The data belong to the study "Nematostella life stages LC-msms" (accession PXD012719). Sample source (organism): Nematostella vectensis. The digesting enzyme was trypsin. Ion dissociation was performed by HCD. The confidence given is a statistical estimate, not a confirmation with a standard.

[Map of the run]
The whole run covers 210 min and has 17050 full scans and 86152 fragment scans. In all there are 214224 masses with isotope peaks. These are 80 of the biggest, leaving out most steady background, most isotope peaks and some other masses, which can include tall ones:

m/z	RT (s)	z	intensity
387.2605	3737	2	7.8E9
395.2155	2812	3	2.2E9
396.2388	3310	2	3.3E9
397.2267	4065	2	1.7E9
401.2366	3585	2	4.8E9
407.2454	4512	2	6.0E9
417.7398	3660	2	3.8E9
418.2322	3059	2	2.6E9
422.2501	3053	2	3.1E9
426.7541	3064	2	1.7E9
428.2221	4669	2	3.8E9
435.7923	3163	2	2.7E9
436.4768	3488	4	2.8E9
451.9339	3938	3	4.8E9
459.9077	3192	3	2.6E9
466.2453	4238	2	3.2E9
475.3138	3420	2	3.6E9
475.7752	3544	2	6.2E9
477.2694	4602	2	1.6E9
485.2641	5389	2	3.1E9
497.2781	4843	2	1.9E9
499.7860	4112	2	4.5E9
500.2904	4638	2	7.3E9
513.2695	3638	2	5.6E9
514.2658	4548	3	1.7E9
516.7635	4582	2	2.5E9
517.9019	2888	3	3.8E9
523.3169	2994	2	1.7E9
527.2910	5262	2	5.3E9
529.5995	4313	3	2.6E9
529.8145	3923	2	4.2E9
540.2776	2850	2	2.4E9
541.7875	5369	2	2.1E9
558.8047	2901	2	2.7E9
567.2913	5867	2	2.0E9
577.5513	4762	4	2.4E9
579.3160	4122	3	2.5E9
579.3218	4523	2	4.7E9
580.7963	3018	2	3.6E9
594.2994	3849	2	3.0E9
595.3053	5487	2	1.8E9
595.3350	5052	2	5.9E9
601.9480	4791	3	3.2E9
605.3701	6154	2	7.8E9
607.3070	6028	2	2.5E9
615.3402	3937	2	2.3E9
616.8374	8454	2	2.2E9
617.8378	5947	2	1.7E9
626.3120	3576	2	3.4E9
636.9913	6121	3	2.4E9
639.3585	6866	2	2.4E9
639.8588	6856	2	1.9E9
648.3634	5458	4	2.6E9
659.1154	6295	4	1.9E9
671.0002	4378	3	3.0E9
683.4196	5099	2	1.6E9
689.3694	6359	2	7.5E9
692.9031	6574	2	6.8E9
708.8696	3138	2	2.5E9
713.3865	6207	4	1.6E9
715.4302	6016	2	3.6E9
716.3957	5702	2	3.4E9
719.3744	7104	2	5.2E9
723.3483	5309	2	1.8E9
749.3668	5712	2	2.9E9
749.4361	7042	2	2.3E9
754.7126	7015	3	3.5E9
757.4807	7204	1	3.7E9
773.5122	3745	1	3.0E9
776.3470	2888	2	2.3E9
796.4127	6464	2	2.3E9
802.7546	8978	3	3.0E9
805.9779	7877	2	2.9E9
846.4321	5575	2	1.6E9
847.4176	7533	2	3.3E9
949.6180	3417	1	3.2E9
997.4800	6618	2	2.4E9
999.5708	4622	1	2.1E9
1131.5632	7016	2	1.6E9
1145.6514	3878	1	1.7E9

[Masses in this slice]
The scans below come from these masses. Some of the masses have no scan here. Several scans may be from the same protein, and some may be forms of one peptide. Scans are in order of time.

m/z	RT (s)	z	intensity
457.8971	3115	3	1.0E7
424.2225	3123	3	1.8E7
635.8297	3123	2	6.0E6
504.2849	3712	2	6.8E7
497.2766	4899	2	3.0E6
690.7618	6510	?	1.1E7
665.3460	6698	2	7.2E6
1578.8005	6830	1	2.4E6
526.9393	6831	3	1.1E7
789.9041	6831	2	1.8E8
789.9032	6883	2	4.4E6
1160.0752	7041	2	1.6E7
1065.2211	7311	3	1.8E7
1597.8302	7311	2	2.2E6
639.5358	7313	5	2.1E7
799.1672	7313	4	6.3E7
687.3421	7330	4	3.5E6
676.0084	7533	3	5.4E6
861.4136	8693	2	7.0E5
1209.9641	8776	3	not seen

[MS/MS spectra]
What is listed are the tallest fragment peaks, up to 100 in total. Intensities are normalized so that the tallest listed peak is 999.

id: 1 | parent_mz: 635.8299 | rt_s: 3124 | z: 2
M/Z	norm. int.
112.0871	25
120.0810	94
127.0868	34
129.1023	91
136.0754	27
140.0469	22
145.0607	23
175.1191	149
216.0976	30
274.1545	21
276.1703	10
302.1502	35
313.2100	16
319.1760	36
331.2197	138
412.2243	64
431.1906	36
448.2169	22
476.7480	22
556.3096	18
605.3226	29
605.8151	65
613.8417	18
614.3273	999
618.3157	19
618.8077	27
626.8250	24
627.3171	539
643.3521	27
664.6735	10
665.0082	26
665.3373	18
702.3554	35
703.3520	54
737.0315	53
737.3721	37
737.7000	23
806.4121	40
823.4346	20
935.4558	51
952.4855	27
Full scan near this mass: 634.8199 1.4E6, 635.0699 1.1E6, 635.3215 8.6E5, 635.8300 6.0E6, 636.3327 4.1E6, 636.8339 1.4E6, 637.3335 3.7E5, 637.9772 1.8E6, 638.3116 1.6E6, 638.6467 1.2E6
Fragment assignments:
| m/z | ion |
|---|---|
| 112.0871 | R-NH3 immonium |
| 120.0810 | F immonium |
| 136.0754 | Y immonium |
| 175.1191 | y1+ |
| 302.1502 | b2-NH3+ |
| 313.2100 | y2-H2O+ |
| 319.1760 | b2+ |
| 331.2197 | y2+ |
| 412.2243 | y6++ |
| 431.1906 | b3-NH3+ |
| 448.2169 | b3+ |
| 476.7480 | y7++ |
| 626.8250 | precursor-H2O++ |
| 627.3171 | precursor-NH3++ |
| 643.3521 | y5-NH3+ |
| 806.4121 | y6-NH3+ |
| 823.4346 | y6+ |
| 935.4558 | y7-NH3+ |
| 952.4855 | y7+ |
Suggested sequence: [Carbamyl]-FKEYSIERR (confidence 85%)

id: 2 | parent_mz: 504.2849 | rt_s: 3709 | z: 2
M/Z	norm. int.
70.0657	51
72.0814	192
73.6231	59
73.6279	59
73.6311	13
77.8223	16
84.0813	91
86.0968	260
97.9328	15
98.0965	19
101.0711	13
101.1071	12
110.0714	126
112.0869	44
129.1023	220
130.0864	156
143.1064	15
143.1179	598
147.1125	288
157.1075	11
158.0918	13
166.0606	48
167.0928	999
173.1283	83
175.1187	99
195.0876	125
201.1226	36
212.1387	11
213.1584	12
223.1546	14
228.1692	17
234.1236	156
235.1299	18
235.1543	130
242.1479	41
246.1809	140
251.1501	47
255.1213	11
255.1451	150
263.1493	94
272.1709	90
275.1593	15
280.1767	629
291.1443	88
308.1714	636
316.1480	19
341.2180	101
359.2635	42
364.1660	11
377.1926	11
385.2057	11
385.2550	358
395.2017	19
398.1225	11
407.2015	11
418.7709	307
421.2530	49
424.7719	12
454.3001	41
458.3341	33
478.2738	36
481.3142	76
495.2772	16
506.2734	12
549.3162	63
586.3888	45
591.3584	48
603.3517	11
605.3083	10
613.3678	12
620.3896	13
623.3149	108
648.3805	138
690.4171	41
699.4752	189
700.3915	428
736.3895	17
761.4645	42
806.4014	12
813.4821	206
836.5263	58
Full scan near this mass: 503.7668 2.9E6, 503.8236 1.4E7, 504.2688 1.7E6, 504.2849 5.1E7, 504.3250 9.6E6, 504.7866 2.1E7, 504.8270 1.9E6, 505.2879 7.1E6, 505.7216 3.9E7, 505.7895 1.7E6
Fragment assignments:
| m/z | ion |
|---|---|
| 70.0657 | P immonium |
| 86.0968 | L/I immonium |
| 110.0714 | H immonium |
| 112.0869 | R-NH3 immonium |
| 157.1075 | y1-H2O+ |
| 158.0918 | y1-NH3+ |
| 167.0928 | a1+ |
| 173.1283 | internal-IS-CO |
| 175.1187 | y1+ |
| 201.1226 | internal-IS |
| 255.1451 | y2-NH3+ |
| 272.1709 | y2+ |
| 280.1767 | a2+ |
| 308.1714 | b2+ |
| 316.1480 | internal-SLD |
| 377.1926 | b3-H2O+ |
| 385.2550 | y3+ |
| 395.2017 | b3+ |
| 495.2772 | precursor-H2O++ |
| 605.3083 | b5-H2O+ |
| 613.3678 | y5+ |
| 623.3149 | b5+ |
| 700.3915 | y6+ |
| 736.3895 | b6+ |
| 813.4821 | y7+ |
Suggested sequence: H[Carbamidomethyl]ISLDIPR (confidence 75%) / [Carbamidomethyl]-HISLDIPR (confidence 15%)
The doubt is over which residue is modified.

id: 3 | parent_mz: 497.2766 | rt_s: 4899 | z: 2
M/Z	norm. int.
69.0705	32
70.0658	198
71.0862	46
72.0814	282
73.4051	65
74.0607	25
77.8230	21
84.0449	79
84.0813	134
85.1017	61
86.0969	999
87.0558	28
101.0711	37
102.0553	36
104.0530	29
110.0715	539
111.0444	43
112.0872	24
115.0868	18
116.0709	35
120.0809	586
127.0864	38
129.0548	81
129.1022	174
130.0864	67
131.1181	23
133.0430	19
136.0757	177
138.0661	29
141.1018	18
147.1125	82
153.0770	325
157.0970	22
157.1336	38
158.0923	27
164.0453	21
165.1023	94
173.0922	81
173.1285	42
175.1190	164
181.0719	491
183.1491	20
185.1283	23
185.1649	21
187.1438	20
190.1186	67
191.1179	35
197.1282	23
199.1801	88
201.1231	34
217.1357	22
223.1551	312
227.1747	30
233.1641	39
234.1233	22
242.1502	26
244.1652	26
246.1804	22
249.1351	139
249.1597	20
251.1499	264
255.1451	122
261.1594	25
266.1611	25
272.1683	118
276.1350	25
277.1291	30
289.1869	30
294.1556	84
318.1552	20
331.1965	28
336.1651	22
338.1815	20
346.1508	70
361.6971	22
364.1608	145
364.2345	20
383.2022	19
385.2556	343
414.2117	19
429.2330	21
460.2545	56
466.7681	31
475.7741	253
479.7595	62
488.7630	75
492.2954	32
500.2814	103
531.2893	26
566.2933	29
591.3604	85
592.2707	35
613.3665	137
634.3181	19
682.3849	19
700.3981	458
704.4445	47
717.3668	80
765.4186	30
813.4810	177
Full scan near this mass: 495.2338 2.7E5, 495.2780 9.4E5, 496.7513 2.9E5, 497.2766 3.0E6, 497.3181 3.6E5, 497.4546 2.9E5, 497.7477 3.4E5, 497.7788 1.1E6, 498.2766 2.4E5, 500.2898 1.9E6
Fragment assignments:
| m/z | ion |
|---|---|
| 70.0658 | P immonium |
| 86.0969 | L/I immonium |
| 110.0715 | H immonium |
| 112.0872 | R-NH3 immonium |
| 153.0770 | a1+ |
| 158.0923 | y1-NH3+ |
| 173.1285 | internal-IS-CO |
| 175.1190 | y1+ |
| 181.0719 | b1+ |
| 201.1231 | internal-IS |
| 255.1451 | y2-NH3+ |
| 266.1611 | a2+ |
| 272.1683 | y2+ |
| 294.1556 | b2+ |
| 361.6971 | b6++ |
| 385.2556 | y3+ |
| 429.2330 | internal-ISLD |
| 488.7630 | precursor-NH3++ |
| 500.2814 | y4+ |
| 613.3665 | y5+ |
| 682.3849 | y6-H2O+ |
| 700.3981 | y6+ |
| 813.4810 | y7+ |
Suggested sequence: [Carbamyl]-HISLDIPR (confidence 90%)

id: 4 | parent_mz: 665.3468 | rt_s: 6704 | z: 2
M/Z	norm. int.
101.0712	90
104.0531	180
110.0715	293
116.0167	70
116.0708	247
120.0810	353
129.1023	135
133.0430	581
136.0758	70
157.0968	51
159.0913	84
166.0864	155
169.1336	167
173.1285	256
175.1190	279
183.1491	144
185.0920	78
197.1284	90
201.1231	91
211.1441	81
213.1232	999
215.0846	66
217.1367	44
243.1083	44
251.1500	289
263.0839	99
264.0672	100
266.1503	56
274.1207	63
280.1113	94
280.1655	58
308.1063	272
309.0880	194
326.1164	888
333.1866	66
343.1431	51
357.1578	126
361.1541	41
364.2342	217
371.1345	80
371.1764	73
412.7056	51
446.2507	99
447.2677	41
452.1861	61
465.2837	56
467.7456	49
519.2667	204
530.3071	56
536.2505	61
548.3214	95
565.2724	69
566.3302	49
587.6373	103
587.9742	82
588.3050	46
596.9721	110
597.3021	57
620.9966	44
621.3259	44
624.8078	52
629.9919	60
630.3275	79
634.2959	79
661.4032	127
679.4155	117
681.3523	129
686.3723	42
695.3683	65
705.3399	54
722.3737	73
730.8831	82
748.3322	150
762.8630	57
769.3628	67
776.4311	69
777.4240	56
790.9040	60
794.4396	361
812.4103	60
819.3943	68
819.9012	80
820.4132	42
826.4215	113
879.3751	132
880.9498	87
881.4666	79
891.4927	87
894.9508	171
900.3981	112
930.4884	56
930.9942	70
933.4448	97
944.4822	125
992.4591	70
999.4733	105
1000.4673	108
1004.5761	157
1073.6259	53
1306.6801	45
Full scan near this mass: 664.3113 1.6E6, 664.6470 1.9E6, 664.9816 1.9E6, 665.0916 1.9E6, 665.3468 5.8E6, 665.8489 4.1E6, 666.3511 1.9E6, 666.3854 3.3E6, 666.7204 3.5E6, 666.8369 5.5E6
Fragment assignments:
| m/z | ion |
|---|---|
| 110.0715 | H immonium |
| 120.0810 | F immonium |
| 133.0430 | C(cam) immonium |
| 166.0864 | y1+ |
| 251.1500 | b2+ |
| 308.1063 | y2-H2O+ |
| 326.1164 | y2+ |
| 364.2342 | b3+ |
| 371.1764 | internal-PIC[Carbamidomethyl] |
| 446.2507 | b8++ |
| 447.2677 | b4-H2O+ |
| 465.2837 | b4+ |
| 536.2505 | y4+ |
| 548.3214 | b5-H2O+ |
| 566.3302 | b5+ |
| 661.4032 | b6-H2O+ |
| 679.4155 | b6+ |
| 776.4311 | b7-H2O+ |
| 794.4396 | b7+ |
| 891.4927 | b8+ |
| 1004.5761 | b9+ |
Suggested sequence: LHLTTIDPIC[Carbamidomethyl]F (confidence 99%)

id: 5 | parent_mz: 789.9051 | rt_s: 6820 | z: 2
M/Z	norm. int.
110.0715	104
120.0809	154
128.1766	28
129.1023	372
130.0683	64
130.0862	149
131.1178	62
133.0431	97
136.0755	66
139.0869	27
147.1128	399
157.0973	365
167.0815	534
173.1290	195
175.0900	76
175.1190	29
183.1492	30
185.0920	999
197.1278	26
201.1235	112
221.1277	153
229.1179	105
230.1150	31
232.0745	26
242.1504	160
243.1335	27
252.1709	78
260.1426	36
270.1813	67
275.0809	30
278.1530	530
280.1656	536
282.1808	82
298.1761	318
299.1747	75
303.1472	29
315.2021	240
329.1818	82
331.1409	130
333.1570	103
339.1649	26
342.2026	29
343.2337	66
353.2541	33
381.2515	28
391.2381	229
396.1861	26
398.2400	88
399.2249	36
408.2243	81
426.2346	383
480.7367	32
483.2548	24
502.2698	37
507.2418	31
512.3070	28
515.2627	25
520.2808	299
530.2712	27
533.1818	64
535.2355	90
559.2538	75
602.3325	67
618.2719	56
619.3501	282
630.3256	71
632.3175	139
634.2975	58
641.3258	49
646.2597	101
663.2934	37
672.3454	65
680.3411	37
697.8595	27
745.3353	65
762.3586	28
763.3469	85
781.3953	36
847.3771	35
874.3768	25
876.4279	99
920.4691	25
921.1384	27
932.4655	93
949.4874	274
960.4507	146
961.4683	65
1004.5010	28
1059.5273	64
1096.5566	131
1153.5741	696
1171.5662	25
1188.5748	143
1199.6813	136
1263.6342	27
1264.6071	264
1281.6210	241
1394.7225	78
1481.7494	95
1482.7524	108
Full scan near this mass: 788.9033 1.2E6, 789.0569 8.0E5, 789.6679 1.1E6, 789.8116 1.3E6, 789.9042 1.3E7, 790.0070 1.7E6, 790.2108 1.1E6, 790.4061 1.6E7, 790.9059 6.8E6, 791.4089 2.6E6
Fragment assignments:
| m/z | ion |
|---|---|
| 120.0809 | F immonium |
| 129.1023 | y1-H2O+ |
| 130.0862 | y1-NH3+ |
| 133.0431 | C(cam) immonium |
| 147.1128 | y1+ |
| 157.0973 | a2+ |
| 167.0815 | b2-H2O+ |
| 173.1290 | internal-SI-CO |
| 185.0920 | b2+ |
| 201.1235 | internal-SI |
| 229.1179 | internal-VE |
| 242.1504 | internal-IQ |
| 243.1335 | internal-EI |
| 260.1426 | y2-H2O+ |
| 270.1813 | a3+ |
| 278.1530 | y2+ |
| 280.1656 | b3-H2O+ |
| 298.1761 | b3+ |
| 329.1818 | internal-SIQ |
| 331.1409 | internal-C[Carbamidomethyl]GI |
| 333.1570 | internal-QGF |
| 342.2026 | internal-IVE |
| 391.2381 | y3+ |
| 398.2400 | a4+ |
| 399.2249 | internal-GIVE |
| 408.2243 | b4-H2O+ |
| 426.2346 | b4+ |
| 483.2548 | b5+ |
| 502.2698 | y4-H2O+ |
| 520.2808 | y4+ |
| 602.3325 | a6+ |
| 619.3501 | y5+ |
| 630.3256 | b6+ |
| 632.3175 | y11-H2O++ |
| 641.3258 | y11++ |
| 697.8595 | y12++ |
| 781.3953 | precursor-NH3++ |
| 847.3771 | b8+ |
| 932.4655 | y8-NH3+ |
| 949.4874 | y8+ |
| 960.4507 | b9+ |
| 1059.5273 | b10+ |
| 1096.5566 | y9+ |
| 1153.5741 | y10+ |
| 1188.5748 | b11+ |
| 1263.6342 | y11-H2O+ |
| 1264.6071 | y11-NH3+ |
| 1281.6210 | y11+ |
| 1394.7225 | y12+ |
| 1481.7494 | y13+ |
| 1482.7524 | y13+ 13C |
Suggested sequence: PSIQGFC[Carbamidomethyl]GIVEIMK (confidence 99%)

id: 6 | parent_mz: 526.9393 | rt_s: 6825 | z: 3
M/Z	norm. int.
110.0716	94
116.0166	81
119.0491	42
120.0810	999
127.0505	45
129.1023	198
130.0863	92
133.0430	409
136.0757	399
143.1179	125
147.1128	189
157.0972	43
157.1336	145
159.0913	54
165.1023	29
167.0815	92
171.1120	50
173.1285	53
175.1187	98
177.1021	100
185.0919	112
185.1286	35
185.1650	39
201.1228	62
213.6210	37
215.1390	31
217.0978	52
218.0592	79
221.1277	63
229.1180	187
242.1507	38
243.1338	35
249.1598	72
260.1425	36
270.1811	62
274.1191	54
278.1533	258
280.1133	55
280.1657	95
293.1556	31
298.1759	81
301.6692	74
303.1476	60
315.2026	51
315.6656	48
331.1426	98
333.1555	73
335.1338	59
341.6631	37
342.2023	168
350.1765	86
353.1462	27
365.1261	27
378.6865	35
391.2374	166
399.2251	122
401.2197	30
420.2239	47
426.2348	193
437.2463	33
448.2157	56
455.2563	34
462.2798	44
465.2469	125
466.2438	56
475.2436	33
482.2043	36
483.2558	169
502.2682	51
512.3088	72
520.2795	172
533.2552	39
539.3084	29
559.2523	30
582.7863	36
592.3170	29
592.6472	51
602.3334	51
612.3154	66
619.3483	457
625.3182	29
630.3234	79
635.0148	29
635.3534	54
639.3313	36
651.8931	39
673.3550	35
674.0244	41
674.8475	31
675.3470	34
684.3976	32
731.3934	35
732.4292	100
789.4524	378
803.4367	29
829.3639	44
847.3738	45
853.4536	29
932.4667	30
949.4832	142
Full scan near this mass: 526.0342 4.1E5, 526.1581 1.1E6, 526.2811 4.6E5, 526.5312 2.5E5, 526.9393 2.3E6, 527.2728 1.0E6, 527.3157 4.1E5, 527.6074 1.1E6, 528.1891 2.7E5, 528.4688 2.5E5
Same neutral mass as scan 5, at another charge and at about the same time. The peaks in common include that scan's b6+, b8+, y1+, y2+, y3+, y4+, y5+ and y8+.
Fragment assignments:
| m/z | ion |
|---|---|
| 120.0810 | F immonium |
| 129.1023 | y1-H2O+ |
| 130.0863 | y1-NH3+ |
| 133.0430 | C(cam) immonium |
| 143.1179 | internal-GI-CO |
| 147.1128 | y1+ |
| 157.0972 | a2+ |
| 167.0815 | b2-H2O+ |
| 171.1120 | internal-GI |
| 173.1285 | internal-SI-CO |
| 185.0919 | b2+ |
| 201.1228 | internal-SI |
| 215.1390 | internal-EI-CO |
| 218.0592 | internal-C[Carbamidomethyl]G |
| 229.1180 | internal-VE |
| 242.1507 | internal-IQ |
| 243.1338 | internal-EI |
| 260.1425 | y2-H2O+ |
| 270.1811 | a3+ |
| 278.1533 | y2+ |
| 280.1657 | b3-H2O+ |
| 298.1759 | b3+ |
| 331.1426 | internal-C[Carbamidomethyl]GI |
| 333.1555 | internal-QGF |
| 342.2023 | internal-IVE |
| 365.1261 | internal-GFC[Carbamidomethyl] |
| 391.2374 | y3+ |
| 399.2251 | internal-GIVE |
| 426.2348 | b4+ |
| 465.2469 | b5-H2O+ |
| 466.2438 | y8-H2O++ |
| 475.2436 | y8++ |
| 483.2558 | b5+ |
| 502.2682 | y4-H2O+ |
| 520.2795 | y4+ |
| 602.3334 | a6+ |
| 612.3154 | b6-H2O+ |
| 619.3483 | y5+ |
| 630.3234 | b6+ |
| 732.4292 | y6+ |
| 789.4524 | y7+ |
| 829.3639 | b8-H2O+ |
| 847.3738 | b8+ |
| 949.4832 | y8+ |
Suggested sequence: PSIQGFC[Carbamidomethyl]GIVEIMK (confidence 99%)

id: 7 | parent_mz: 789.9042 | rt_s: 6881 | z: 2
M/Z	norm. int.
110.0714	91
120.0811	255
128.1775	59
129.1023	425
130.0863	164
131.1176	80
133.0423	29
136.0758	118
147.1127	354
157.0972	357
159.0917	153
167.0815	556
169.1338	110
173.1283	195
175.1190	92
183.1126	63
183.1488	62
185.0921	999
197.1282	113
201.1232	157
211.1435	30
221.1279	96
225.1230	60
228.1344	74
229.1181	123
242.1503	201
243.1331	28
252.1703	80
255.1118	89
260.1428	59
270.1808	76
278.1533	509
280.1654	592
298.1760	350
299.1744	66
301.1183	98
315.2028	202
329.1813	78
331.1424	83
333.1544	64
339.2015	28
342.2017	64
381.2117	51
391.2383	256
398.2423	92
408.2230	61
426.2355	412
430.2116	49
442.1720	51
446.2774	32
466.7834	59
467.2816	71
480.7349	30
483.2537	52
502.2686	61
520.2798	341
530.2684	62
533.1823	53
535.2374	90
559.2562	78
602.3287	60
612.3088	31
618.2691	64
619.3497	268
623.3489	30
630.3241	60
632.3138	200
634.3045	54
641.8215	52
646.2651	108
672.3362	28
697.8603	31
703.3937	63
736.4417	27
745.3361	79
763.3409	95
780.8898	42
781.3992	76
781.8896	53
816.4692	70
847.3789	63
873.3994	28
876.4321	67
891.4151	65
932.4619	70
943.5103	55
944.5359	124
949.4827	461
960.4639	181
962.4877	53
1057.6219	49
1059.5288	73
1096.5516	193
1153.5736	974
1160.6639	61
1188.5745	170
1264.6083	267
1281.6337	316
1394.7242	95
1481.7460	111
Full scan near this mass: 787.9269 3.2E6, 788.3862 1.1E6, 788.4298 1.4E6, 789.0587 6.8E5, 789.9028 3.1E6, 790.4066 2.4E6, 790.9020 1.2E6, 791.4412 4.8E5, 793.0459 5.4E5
Same precursor as scan 5. The peaks in common include that scan's y5+, y8+, y9+, y10+, y11+, y12+, y12++ and y13+.
Fragment assignments:
| m/z | ion |
|---|---|
| 120.0811 | F immonium |
| 129.1023 | y1-H2O+ |
| 130.0863 | y1-NH3+ |
| 133.0423 | C(cam) immonium |
| 147.1127 | y1+ |
| 157.0972 | a2+ |
| 167.0815 | b2-H2O+ |
| 173.1283 | internal-SI-CO |
| 183.1126 | internal-SI-H2O |
| 185.0921 | b2+ |
| 201.1232 | internal-SI |
| 225.1230 | internal-EI-H2O |
| 229.1181 | internal-VE |
| 242.1503 | internal-IQ |
| 243.1331 | internal-EI |
| 260.1428 | y2-H2O+ |
| 270.1808 | a3+ |
| 278.1533 | y2+ |
| 280.1654 | b3-H2O+ |
| 298.1760 | b3+ |
| 329.1813 | internal-SIQ |
| 331.1424 | internal-C[Carbamidomethyl]GI |
| 333.1544 | internal-QGF |
| 342.2017 | internal-IVE |
| 391.2383 | y3+ |
| 398.2423 | a4+ |
| 408.2230 | b4-H2O+ |
| 426.2355 | b4+ |
| 430.2116 | internal-C[Carbamidomethyl]GIV |
| 483.2537 | b5+ |
| 502.2686 | y4-H2O+ |
| 520.2798 | y4+ |
| 602.3287 | y5-NH3+ |
| 612.3088 | b6-H2O+ |
| 619.3497 | y5+ |
| 630.3241 | b6+ |
| 632.3138 | y11-H2O++ |
| 697.8603 | y12++ |
| 780.8898 | precursor-H2O++ |
| 781.3992 | precursor-NH3++ |
| 847.3789 | b8+ |
| 932.4619 | y8-NH3+ |
| 949.4827 | y8+ |
| 960.4639 | b9+ |
| 1059.5288 | b10+ |
| 1096.5516 | y9+ |
| 1153.5736 | y10+ |
| 1188.5745 | b11+ |
| 1264.6083 | y11-NH3+ |
| 1281.6337 | y11+ |
| 1394.7242 | y12+ |
| 1481.7460 | y13+ |
Suggested sequence: PSIQGFC[Carbamidomethyl]GIVEIMK (confidence 99%)

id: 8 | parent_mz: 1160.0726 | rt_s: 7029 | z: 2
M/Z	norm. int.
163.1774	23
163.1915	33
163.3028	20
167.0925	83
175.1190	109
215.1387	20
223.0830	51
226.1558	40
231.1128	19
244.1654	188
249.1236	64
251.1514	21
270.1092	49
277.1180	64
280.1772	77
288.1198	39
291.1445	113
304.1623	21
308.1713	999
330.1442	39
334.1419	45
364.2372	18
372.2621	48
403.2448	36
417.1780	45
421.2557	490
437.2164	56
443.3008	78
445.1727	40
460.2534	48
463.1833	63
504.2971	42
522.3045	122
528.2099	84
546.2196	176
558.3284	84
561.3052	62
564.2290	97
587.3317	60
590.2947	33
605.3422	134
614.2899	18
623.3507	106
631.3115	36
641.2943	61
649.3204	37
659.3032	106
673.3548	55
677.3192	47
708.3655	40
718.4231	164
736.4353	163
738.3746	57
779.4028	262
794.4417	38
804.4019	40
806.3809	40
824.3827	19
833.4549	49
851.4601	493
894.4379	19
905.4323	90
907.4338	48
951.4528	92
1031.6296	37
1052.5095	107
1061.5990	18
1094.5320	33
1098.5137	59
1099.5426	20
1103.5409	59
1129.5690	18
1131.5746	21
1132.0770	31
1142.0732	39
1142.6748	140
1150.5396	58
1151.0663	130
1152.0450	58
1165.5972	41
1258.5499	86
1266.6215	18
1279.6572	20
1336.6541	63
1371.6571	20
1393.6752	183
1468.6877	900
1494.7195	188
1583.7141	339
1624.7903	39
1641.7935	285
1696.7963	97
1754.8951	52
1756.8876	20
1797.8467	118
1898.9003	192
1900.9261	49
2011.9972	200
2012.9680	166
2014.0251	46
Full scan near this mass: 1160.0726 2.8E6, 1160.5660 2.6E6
Fragment assignments:
| m/z | ion |
|---|---|
| 175.1190 | y1+ |
| 215.1387 | internal-LT |
| 231.1128 | internal-FT-H2O |
| 249.1236 | internal-FT |
| 251.1514 | internal-HL |
| 280.1772 | a2+ |
| 304.1623 | y2+ |
| 308.1713 | b2+ |
| 334.1419 | internal-DAF |
| 403.2448 | b3-H2O+ |
| 421.2557 | b3+ |
| 460.2534 | y4+ |
| 504.2971 | b4-H2O+ |
| 522.3045 | b4+ |
| 561.3052 | y5+ |
| 605.3422 | b5-H2O+ |
| 623.3507 | b5+ |
| 677.3192 | y12-H2O++ |
| 708.3655 | y6+ |
| 718.4231 | b6-H2O+ |
| 736.4353 | b6+ |
| 779.4028 | y7+ |
| 833.4549 | b7-H2O+ |
| 851.4601 | b7+ |
| 894.4379 | y8+ |
| 951.4528 | y9+ |
| 1061.5990 | b9+ |
| 1098.5137 | y10+ |
| 1151.0663 | precursor-H2O++ |
| 1258.5499 | y11+ |
| 1468.6877 | y13+ |
| 1583.7141 | y14+ |
| 1696.7963 | y15+ |
| 1797.8467 | y16+ |
| 1898.9003 | y17+ |
| 2011.9972 | y18+ |
Suggested sequence: [Carbamidomethyl]-LHLTTIDPIC[Carbamidomethyl]FGDAFTGVER (confidence 35%) / LH[Carbamidomethyl]LTTIDPIC[Carbamidomethyl]FGDAFTGVER (confidence 35%)
The doubt is over which residue is modified.

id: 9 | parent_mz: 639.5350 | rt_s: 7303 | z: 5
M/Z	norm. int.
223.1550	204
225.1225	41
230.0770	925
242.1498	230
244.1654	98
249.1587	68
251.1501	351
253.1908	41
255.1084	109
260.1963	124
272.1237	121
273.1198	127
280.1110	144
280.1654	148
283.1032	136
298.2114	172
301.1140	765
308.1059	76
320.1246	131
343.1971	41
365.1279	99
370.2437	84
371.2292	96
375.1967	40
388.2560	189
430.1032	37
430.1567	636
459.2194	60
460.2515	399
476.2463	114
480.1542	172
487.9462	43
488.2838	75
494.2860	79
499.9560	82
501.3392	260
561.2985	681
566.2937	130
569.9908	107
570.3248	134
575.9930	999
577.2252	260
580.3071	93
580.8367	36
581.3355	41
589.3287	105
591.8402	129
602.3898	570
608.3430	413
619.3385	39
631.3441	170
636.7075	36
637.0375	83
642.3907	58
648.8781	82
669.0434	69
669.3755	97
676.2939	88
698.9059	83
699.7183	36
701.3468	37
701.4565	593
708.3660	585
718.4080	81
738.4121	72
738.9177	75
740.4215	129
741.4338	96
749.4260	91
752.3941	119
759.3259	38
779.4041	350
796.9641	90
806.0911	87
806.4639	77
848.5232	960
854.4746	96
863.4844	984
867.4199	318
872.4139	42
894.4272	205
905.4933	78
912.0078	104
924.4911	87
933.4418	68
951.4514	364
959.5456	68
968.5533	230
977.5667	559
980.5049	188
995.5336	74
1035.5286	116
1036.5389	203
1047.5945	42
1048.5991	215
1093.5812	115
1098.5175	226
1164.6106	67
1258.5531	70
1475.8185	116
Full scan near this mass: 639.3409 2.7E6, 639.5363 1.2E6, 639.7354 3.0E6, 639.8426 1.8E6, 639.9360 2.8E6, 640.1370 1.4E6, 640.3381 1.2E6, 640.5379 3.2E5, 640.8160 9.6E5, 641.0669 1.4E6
Fragment assignments:
| m/z | ion |
|---|---|
| 223.1550 | a2+ |
| 251.1501 | b2+ |
| 320.1246 | internal-FGD |
| 365.1279 | internal-C[Carbamidomethyl]FG |
| 460.2515 | y4+ |
| 480.1542 | internal-C[Carbamidomethyl]FGD |
| 499.9560 | b13+++ |
| 561.2985 | y5+ |
| 566.2937 | b5+ |
| 575.9930 | b15+++ |
| 591.8402 | b10++ |
| 608.3430 | b16+++ |
| 698.9059 | b12++ |
| 708.3660 | y6+ |
| 740.4215 | b13-H2O++ |
| 749.4260 | b13++ |
| 779.4041 | y7+ |
| 796.9641 | b14-H2O++ |
| 854.4746 | b15-H2O++ |
| 863.4844 | b15++ |
| 894.4272 | y8+ |
| 912.0078 | b16++ |
| 933.4418 | y9-H2O+ |
| 951.4514 | y9+ |
| 959.5456 | b17-H2O++ |
| 968.5533 | b17++ |
| 1098.5175 | y10+ |
| 1258.5531 | y11+ |
Suggested sequence: HISLDIPRLHLTTIDPIC[Carbamidomethyl]FGDAFTGVER (confidence 99%)

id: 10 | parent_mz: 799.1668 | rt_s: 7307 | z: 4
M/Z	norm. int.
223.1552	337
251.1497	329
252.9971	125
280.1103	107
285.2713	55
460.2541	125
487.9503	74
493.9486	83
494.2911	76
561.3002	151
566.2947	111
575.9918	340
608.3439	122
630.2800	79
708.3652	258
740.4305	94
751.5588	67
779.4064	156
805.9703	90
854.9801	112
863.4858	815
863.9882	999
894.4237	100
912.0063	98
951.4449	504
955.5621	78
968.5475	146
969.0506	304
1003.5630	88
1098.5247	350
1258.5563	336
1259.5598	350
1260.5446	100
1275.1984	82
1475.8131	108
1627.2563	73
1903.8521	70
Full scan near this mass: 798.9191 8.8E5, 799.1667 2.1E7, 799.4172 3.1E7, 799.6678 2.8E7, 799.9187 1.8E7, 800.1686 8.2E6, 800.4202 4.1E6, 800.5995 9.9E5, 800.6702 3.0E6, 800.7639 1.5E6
The same neutral mass as scan 9, at another charge and at about the same time. Recurring here: that scan's y4+, y5+, y6+, y7+, y8+, y9+, y10+ and y11+.
Fragment assignments:
| m/z | ion |
|---|---|
| 223.1552 | a2+ |
| 251.1497 | b2+ |
| 460.2541 | y4+ |
| 561.3002 | y5+ |
| 566.2947 | b5+ |
| 575.9918 | b15+++ |
| 608.3439 | b16+++ |
| 708.3652 | y6+ |
| 740.4305 | b13-H2O++ |
| 779.4064 | y7+ |
| 805.9703 | b14++ |
| 854.9801 | b15-NH3++ |
| 863.4858 | b15++ |
| 863.9882 | b15++ 13C |
| 894.4237 | y8+ |
| 912.0063 | b16++ |
| 951.4449 | y9+ |
| 968.5475 | b17++ |
| 969.0506 | b17++ 13C |
| 1098.5247 | y10+ |
| 1258.5563 | y11+ |
| 1259.5598 | y11+ 13C |
Suggested sequence: HISLDIPRLHLTTIDPIC[Carbamidomethyl]FGDAFTGVER (confidence 90%)

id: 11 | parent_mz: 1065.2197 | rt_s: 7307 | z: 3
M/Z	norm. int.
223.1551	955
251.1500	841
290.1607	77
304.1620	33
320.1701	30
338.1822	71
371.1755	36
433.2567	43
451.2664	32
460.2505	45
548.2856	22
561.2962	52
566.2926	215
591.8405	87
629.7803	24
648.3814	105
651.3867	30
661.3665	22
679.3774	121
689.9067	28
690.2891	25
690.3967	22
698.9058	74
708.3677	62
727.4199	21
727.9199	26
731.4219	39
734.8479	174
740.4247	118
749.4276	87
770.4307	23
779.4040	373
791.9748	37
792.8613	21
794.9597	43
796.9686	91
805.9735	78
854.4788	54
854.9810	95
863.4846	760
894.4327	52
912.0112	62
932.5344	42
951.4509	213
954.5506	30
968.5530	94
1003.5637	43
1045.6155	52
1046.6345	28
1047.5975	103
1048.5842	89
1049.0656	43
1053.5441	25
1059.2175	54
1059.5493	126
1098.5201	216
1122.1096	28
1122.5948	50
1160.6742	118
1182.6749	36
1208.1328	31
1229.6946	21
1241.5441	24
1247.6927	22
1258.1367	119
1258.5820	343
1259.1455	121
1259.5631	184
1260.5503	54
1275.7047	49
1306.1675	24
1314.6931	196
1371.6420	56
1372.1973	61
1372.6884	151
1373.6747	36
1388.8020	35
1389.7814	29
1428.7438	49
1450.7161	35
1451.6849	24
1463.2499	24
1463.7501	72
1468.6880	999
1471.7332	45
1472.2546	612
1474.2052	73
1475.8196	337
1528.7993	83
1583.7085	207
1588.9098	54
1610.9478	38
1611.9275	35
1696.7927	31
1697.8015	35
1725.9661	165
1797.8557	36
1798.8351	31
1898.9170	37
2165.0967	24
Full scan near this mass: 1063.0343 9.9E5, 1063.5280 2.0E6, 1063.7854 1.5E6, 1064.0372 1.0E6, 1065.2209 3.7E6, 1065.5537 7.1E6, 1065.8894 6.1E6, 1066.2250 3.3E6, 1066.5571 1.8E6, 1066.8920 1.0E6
Same neutral mass as scan 10, in a different charge state and at about the same time. Recurring here: scan 10's b17++, y4+, y5+, y6+, y7+, y8+, y9+ and y10+.
Fragment assignments:
| m/z | ion |
|---|---|
| 223.1551 | a2+ |
| 251.1500 | b2+ |
| 304.1620 | y2+ |
| 320.1701 | b3-H2O+ |
| 338.1822 | b3+ |
| 371.1755 | internal-PIC[Carbamidomethyl] |
| 433.2567 | b4-H2O+ |
| 451.2664 | b4+ |
| 460.2505 | y4+ |
| 548.2856 | b5-H2O+ |
| 561.2962 | y5+ |
| 566.2926 | b5+ |
| 591.8405 | b10++ |
| 629.7803 | y11++ |
| 648.3814 | b11++ |
| 651.3867 | a6+ |
| 661.3665 | b6-H2O+ |
| 679.3774 | b6+ |
| 689.9067 | b12-H2O++ |
| 690.2891 | internal-PIC[Carbamidomethyl]FGD |
| 690.3967 | b12-NH3++ |
| 698.9058 | b12++ |
| 708.3677 | y6+ |
| 734.8479 | y13++ |
| 740.4247 | b13-H2O++ |
| 749.4276 | b13++ |
| 779.4040 | y7+ |
| 796.9686 | b14-H2O++ |
| 805.9735 | b14++ |
| 854.4788 | b15-H2O++ |
| 854.9810 | b15-NH3++ |
| 863.4846 | b15++ |
| 894.4327 | y8+ |
| 912.0112 | b16++ |
| 932.5344 | b8+ |
| 951.4509 | y9+ |
| 968.5530 | b17++ |
| 1045.6155 | b9+ |
| 1059.2175 | precursor-H2O+++ |
| 1059.5493 | precursor-NH3+++ |
| 1098.5201 | y10+ |
| 1122.1096 | b19++ |
| 1182.6749 | b10+ |
| 1208.1328 | b21++ |
| 1258.1367 | y22++ |
| 1306.1675 | y23-NH3++ |
| 1314.6931 | y23++ |
| 1371.6420 | y12+ |
| 1372.1973 | y24++ |
| 1372.6884 | y24++ 13C |
| 1428.7438 | y25++ |
| 1463.2499 | y26-H2O++ |
| 1463.7501 | y26-NH3++ |
| 1468.6880 | y13+ |
| 1472.2546 | y26++ |
| 1528.7993 | y27++ |
| 1583.7085 | y14+ |
| 1610.9478 | b14+ |
| 1696.7927 | y15+ |
| 1697.8015 | y15+ 13C |
| 1725.9661 | b15+ |
| 1797.8557 | y16+ |
Suggested sequence: HISLDIPRLHLTTIDPIC[Carbamidomethyl]FGDAFTGVER (confidence 99%)

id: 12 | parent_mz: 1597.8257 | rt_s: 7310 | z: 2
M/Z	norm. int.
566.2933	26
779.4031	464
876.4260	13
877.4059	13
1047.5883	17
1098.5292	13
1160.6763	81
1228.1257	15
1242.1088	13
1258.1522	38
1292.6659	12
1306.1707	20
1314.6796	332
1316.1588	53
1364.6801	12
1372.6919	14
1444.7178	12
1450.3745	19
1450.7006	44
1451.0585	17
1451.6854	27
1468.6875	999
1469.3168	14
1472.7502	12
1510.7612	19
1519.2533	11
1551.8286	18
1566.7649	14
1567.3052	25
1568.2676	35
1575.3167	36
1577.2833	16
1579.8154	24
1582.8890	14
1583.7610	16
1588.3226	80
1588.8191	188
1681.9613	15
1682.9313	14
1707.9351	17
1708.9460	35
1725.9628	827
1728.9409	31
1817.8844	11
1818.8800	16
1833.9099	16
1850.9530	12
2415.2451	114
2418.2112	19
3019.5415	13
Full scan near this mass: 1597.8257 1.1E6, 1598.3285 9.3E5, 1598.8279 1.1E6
Fragment assignments:
| m/z | ion |
|---|---|
| 566.2933 | b5+ |
| 779.4031 | y7+ |
| 876.4260 | y8-H2O+ |
| 877.4059 | y8-NH3+ |
| 1098.5292 | y10+ |
| 1258.1522 | y22++ |
| 1306.1707 | y23-NH3++ |
| 1314.6796 | y23++ |
| 1468.6875 | y13+ |
| 1588.3226 | precursor-H2O++ |
| 1588.8191 | precursor-NH3++ |
| 1707.9351 | b15-H2O+ |
| 1708.9460 | b15-NH3+ |
| 1725.9628 | b15+ |
| 2415.2451 | b21+ |
| 2418.2112 | y21+ |
| 3019.5415 | b27+ |
Suggested sequence: HISLDIPRLHLTTIDPIC[Carbamidomethyl]FGDAFTGVER selected as M+1 (confidence 90%)

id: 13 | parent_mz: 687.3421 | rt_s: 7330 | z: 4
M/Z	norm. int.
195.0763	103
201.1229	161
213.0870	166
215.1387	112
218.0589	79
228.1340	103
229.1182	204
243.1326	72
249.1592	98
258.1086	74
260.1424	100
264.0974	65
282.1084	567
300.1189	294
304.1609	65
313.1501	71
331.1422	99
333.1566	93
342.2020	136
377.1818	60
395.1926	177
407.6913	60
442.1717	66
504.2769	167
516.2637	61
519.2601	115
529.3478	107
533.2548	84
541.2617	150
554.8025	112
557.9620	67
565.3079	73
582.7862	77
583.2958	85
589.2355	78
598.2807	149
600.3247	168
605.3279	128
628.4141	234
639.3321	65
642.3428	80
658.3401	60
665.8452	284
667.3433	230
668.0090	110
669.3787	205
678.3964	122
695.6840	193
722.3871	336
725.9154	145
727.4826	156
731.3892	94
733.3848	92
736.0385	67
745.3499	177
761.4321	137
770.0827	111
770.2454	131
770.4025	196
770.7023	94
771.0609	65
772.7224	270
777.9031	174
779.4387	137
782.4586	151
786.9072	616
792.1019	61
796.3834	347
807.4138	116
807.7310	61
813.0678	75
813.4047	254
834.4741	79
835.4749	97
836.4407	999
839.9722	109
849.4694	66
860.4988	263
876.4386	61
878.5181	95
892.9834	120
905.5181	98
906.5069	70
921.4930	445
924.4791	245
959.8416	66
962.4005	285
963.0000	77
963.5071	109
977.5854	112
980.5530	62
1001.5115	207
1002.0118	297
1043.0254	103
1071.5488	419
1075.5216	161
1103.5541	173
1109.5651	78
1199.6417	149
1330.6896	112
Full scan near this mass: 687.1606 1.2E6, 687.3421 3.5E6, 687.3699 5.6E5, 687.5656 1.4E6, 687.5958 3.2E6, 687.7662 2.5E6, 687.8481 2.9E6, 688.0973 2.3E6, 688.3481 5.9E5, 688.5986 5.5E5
Fragment assignments:
| m/z | ion |
|---|---|
| 195.0763 | b2-H2O+ |
| 201.1229 | internal-SI |
| 213.0870 | b2+ |
| 215.1387 | internal-EI-CO |
| 218.0589 | internal-C[Carbamidomethyl]G |
| 229.1182 | internal-VE |
| 243.1326 | internal-EI |
| 260.1424 | internal-MK |
| 282.1084 | b3-H2O+ |
| 300.1189 | b3+ |
| 304.1609 | y2+ |
| 331.1422 | internal-C[Carbamidomethyl]GI |
| 333.1566 | internal-QGF |
| 342.2020 | internal-IVE |
| 395.1926 | b4-H2O+ |
| 504.2769 | y4+ |
| 541.2617 | b5+ |
| 557.9620 | y13+++ |
| 598.2807 | b6+ |
| 600.3247 | y9++ |
| 665.8452 | y10++ |
| 667.3433 | y5+ |
| 668.0090 | y16+++ |
| 722.3871 | y11++ |
| 736.0385 | y18+++ |
| 745.3499 | b7+ |
| 777.9031 | y12-H2O++ |
| 786.9072 | y12++ |
| 796.3834 | y6+ |
| 836.4407 | y13++ |
| 892.9834 | y14++ |
| 921.4930 | y15++ |
| 924.4791 | y7+ |
| 962.4005 | b9+ |
| 1001.5115 | y16++ |
| 1002.0118 | y16++ 13C |
| 1071.5488 | y8+ |
| 1103.5541 | y18++ |
| 1199.6417 | y9+ |
| 1330.6896 | y10+ |
Suggested sequence: DPSIQGFC[Carbamidomethyl]GIVEIMKFKEYSIER (confidence 99%)

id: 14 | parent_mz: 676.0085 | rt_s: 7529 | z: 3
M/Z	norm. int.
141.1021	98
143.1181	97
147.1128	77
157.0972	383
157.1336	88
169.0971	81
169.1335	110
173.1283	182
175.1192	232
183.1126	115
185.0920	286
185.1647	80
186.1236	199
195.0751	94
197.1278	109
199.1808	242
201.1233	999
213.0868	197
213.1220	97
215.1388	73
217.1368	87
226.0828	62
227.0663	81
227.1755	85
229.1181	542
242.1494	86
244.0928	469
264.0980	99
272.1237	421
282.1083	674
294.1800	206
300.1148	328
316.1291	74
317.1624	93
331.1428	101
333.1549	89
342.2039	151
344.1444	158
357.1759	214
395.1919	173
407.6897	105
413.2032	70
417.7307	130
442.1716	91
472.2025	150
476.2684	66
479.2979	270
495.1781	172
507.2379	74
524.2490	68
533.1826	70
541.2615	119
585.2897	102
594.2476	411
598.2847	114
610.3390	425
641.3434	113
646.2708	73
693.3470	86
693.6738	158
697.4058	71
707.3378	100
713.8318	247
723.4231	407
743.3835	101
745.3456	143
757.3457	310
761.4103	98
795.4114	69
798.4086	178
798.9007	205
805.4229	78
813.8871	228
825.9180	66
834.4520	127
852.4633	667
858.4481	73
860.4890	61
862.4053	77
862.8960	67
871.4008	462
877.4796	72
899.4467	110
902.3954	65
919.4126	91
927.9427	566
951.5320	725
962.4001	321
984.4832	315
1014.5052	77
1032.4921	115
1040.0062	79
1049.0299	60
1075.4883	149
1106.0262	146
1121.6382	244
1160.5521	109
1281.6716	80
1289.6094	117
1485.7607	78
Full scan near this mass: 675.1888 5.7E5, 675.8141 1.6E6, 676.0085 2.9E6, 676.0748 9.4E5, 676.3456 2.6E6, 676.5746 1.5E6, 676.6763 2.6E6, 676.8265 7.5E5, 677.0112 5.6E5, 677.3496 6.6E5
Relative to scan 13, the neutral mass is about 720.34 Da lighter. The peaks in common include scan 13's b2+, b5+, b6+, b7+ and b9+. Shifted by that mass, divided by the ion's charge: scan 13's y9+ to 479.2979 (y3+ here), y10+ to 610.3390 (y4+ here), y13++ to 476.2684 (y7++ here), y16++ to 641.3434 (y10++ here), y18++ to 743.3835 (y12++ here).
Fragment assignments:
| m/z | ion |
|---|---|
| 147.1128 | y1+ |
| 185.0920 | a2+ |
| 195.0751 | b2-H2O+ |
| 213.0868 | b2+ |
| 272.1237 | a3+ |
| 282.1083 | b3-H2O+ |
| 294.1800 | y2+ |
| 331.1428 | internal-C[Carbamidomethyl]GI |
| 333.1549 | internal-QGF |
| 342.2039 | internal-IVE |
| 395.1919 | b4-H2O+ |
| 413.2032 | b4+ |
| 417.7307 | y6-H2O++ |
| 476.2684 | y7++ |
| 479.2979 | y3+ |
| 541.2615 | b5+ |
| 598.2847 | b6+ |
| 610.3390 | y4+ |
| 641.3434 | y10++ |
| 723.4231 | y5+ |
| 743.3835 | y12++ |
| 745.3456 | b7+ |
| 798.4086 | y13-H2O++ |
| 798.9007 | y13-NH3++ |
| 834.4520 | y6-H2O+ |
| 852.4633 | y6+ |
| 951.5320 | y7+ |
| 962.4001 | b9+ |
| 1075.4883 | b10+ |
| 1121.6382 | y9+ |
| 1281.6716 | y10+ |
| 1485.7607 | y12+ |
Suggested sequence: DPSIQGFC[Carbamidomethyl]GIVEIMK[Carbamidomethyl]FK (confidence 90%)

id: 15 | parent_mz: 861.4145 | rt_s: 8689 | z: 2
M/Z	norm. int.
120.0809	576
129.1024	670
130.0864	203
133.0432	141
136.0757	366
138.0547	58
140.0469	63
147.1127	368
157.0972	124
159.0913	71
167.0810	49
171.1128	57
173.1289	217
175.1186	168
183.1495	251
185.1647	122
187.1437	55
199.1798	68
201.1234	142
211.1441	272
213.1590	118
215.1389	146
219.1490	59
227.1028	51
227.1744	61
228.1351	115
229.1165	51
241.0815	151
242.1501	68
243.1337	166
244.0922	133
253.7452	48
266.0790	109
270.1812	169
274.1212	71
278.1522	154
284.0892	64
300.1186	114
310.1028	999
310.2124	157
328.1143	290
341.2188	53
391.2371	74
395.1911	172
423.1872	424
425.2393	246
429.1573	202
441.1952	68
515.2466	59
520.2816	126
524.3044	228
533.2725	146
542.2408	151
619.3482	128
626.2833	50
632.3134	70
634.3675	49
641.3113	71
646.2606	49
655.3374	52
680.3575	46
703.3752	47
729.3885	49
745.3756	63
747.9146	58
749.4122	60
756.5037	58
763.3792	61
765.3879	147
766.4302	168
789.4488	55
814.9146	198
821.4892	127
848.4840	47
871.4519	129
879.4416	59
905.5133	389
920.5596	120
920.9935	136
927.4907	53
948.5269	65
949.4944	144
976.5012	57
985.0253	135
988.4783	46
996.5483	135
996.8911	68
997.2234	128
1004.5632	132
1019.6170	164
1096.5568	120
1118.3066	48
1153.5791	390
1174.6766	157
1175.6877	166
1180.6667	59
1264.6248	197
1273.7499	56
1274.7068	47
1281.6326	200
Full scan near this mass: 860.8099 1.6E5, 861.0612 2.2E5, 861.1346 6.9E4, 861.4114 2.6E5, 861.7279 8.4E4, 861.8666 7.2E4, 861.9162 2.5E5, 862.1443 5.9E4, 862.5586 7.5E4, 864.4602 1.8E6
Against scan 6, this peptide measures about 143.02 Da heavier. The peaks in common include that scan's y1+, y2+, y3+, y4+, y5+, y7+ and y8+. Moved by the same mass: scan 6's b2+ to 328.1143 (b3+ here), b3+ to 441.1952 (b4+ here), b5+ to 626.2833 (b6+ here).
Fragment assignments:
| m/z | ion |
|---|---|
| 120.0809 | F immonium |
| 129.1024 | y1-H2O+ |
| 130.0864 | y1-NH3+ |
| 133.0432 | C(cam) immonium |
| 147.1127 | y1+ |
| 241.0815 | b2+ |
| 270.1812 | internal-GIV |
| 278.1522 | y2+ |
| 300.1186 | a3+ |
| 310.1028 | b3-H2O+ |
| 328.1143 | b3+ |
| 391.2371 | y3+ |
| 423.1872 | b4-H2O+ |
| 441.1952 | b4+ |
| 520.2816 | y4+ |
| 619.3482 | y5+ |
| 626.2833 | b6+ |
| 632.3134 | y11-H2O++ |
| 641.3113 | y11++ |
| 789.4488 | y7+ |
| 949.4944 | y8+ |
| 1096.5568 | y9+ |
| 1153.5791 | y10+ |
| 1264.6248 | y11-NH3+ |
| 1281.6326 | y11+ |
Suggested sequence: [Formyl]-DPSIQGFC[Carbamidomethyl]GIVEIMK (confidence 85%)

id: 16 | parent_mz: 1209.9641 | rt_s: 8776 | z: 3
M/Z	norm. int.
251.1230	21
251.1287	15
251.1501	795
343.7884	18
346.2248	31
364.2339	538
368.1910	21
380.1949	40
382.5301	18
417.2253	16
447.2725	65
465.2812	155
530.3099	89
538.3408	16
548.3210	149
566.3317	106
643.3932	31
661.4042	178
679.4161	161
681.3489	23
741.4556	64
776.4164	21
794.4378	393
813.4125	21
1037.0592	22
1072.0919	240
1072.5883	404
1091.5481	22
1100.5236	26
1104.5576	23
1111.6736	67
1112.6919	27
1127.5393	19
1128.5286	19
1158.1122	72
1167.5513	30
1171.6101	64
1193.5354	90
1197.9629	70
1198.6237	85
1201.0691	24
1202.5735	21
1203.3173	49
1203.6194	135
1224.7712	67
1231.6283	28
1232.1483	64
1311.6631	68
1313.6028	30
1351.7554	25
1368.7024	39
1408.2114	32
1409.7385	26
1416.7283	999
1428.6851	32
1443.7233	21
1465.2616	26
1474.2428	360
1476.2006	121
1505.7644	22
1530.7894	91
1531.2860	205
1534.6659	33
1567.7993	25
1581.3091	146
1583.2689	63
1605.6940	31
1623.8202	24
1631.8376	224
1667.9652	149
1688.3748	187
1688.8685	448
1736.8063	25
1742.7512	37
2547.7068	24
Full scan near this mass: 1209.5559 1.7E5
Relative to scan 4, the neutral mass is about 2298.19 Da heavier. The peaks in common include that scan's b2+, b3+, b4+, b5+, b6+ and b7+.
Fragment assignments:
| m/z | ion |
|---|---|
| 251.1501 | b2+ |
| 346.2248 | b3-H2O+ |
| 364.2339 | b3+ |
| 447.2725 | b4-H2O+ |
| 465.2812 | b4+ |
| 548.3210 | b5-H2O+ |
| 566.3317 | b5+ |
| 661.4042 | b6-H2O+ |
| 679.4161 | b6+ |
| 741.4556 | y7+ |
| 776.4164 | b7-H2O+ |
| 794.4378 | b7+ |
| 1111.6736 | y11+ |
| 1202.5735 | b21++ |
| 1224.7712 | y12+ |
| 1311.6631 | b11+ |
| 1368.7024 | b12+ |
| 1623.8202 | y30-H2O++ |
Suggested sequence: LHLTTIDPIC[Carbamidomethyl]FGDAFTGVERC[Carbamidomethyl]ITGVLPTLAALR (confidence 90%)

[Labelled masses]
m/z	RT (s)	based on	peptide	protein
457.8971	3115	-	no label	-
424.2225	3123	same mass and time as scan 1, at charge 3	[Carbamyl]-FKEYSIERR	Vitellogenin (A7S177)
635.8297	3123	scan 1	[Carbamyl]-FKEYSIERR	Vitellogenin (A7S177)
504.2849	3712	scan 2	H[Carbamidomethyl]ISLDIPR (site uncertain)	Vitellogenin (A7S177)
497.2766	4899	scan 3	[Carbamyl]-HISLDIPR	Vitellogenin (A7S177)
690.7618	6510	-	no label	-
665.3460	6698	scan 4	LHLTTIDPIC[Carbamidomethyl]F	Vitellogenin (A7S177)
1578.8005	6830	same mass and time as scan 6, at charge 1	PSIQGFC[Carbamidomethyl]GIVEIMK	Vitellogenin (A7S177)
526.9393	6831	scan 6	PSIQGFC[Carbamidomethyl]GIVEIMK	Vitellogenin (A7S177)
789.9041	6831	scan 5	PSIQGFC[Carbamidomethyl]GIVEIMK	Vitellogenin (A7S177)
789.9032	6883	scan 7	PSIQGFC[Carbamidomethyl]GIVEIMK	Vitellogenin (A7S177)
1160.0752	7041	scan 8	[Carbamidomethyl]-LHLTTIDPIC[Carbamidomethyl]FGDAFTGVER (only a guess)	Vitellogenin (A7S177), if the peptide is right
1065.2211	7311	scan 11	HISLDIPRLHLTTIDPIC[Carbamidomethyl]FGDAFTGVER	Vitellogenin (A7S177)
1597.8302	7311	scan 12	HISLDIPRLHLTTIDPIC[Carbamidomethyl]FGDAFTGVER selected as M+1	Vitellogenin (A7S177)
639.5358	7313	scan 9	HISLDIPRLHLTTIDPIC[Carbamidomethyl]FGDAFTGVER	Vitellogenin (A7S177)
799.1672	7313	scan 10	HISLDIPRLHLTTIDPIC[Carbamidomethyl]FGDAFTGVER	Vitellogenin (A7S177)
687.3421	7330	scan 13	DPSIQGFC[Carbamidomethyl]GIVEIMKFKEYSIER	Vitellogenin (A7S177)
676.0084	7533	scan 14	DPSIQGFC[Carbamidomethyl]GIVEIMK[Carbamidomethyl]FK	Vitellogenin (A7S177)
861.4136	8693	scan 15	[Formyl]-DPSIQGFC[Carbamidomethyl]GIVEIMK	Vitellogenin (A7S177)
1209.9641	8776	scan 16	LHLTTIDPIC[Carbamidomethyl]FGDAFTGVERC[Carbamidomethyl]ITGVLPTLAALR	Vitellogenin (A7S177)

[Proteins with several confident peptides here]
- Scans 1, 2, 3, 4, 5, 6, 7, 9, 10, 11, 12, 13, 14, 15 and 16: 9 peptides of Vitellogenin (NEMVEDRAFT_v1g205229, A7S177). These scans cover residues 1027-1091 of its 1488 residues. Scan 8 may belong here too.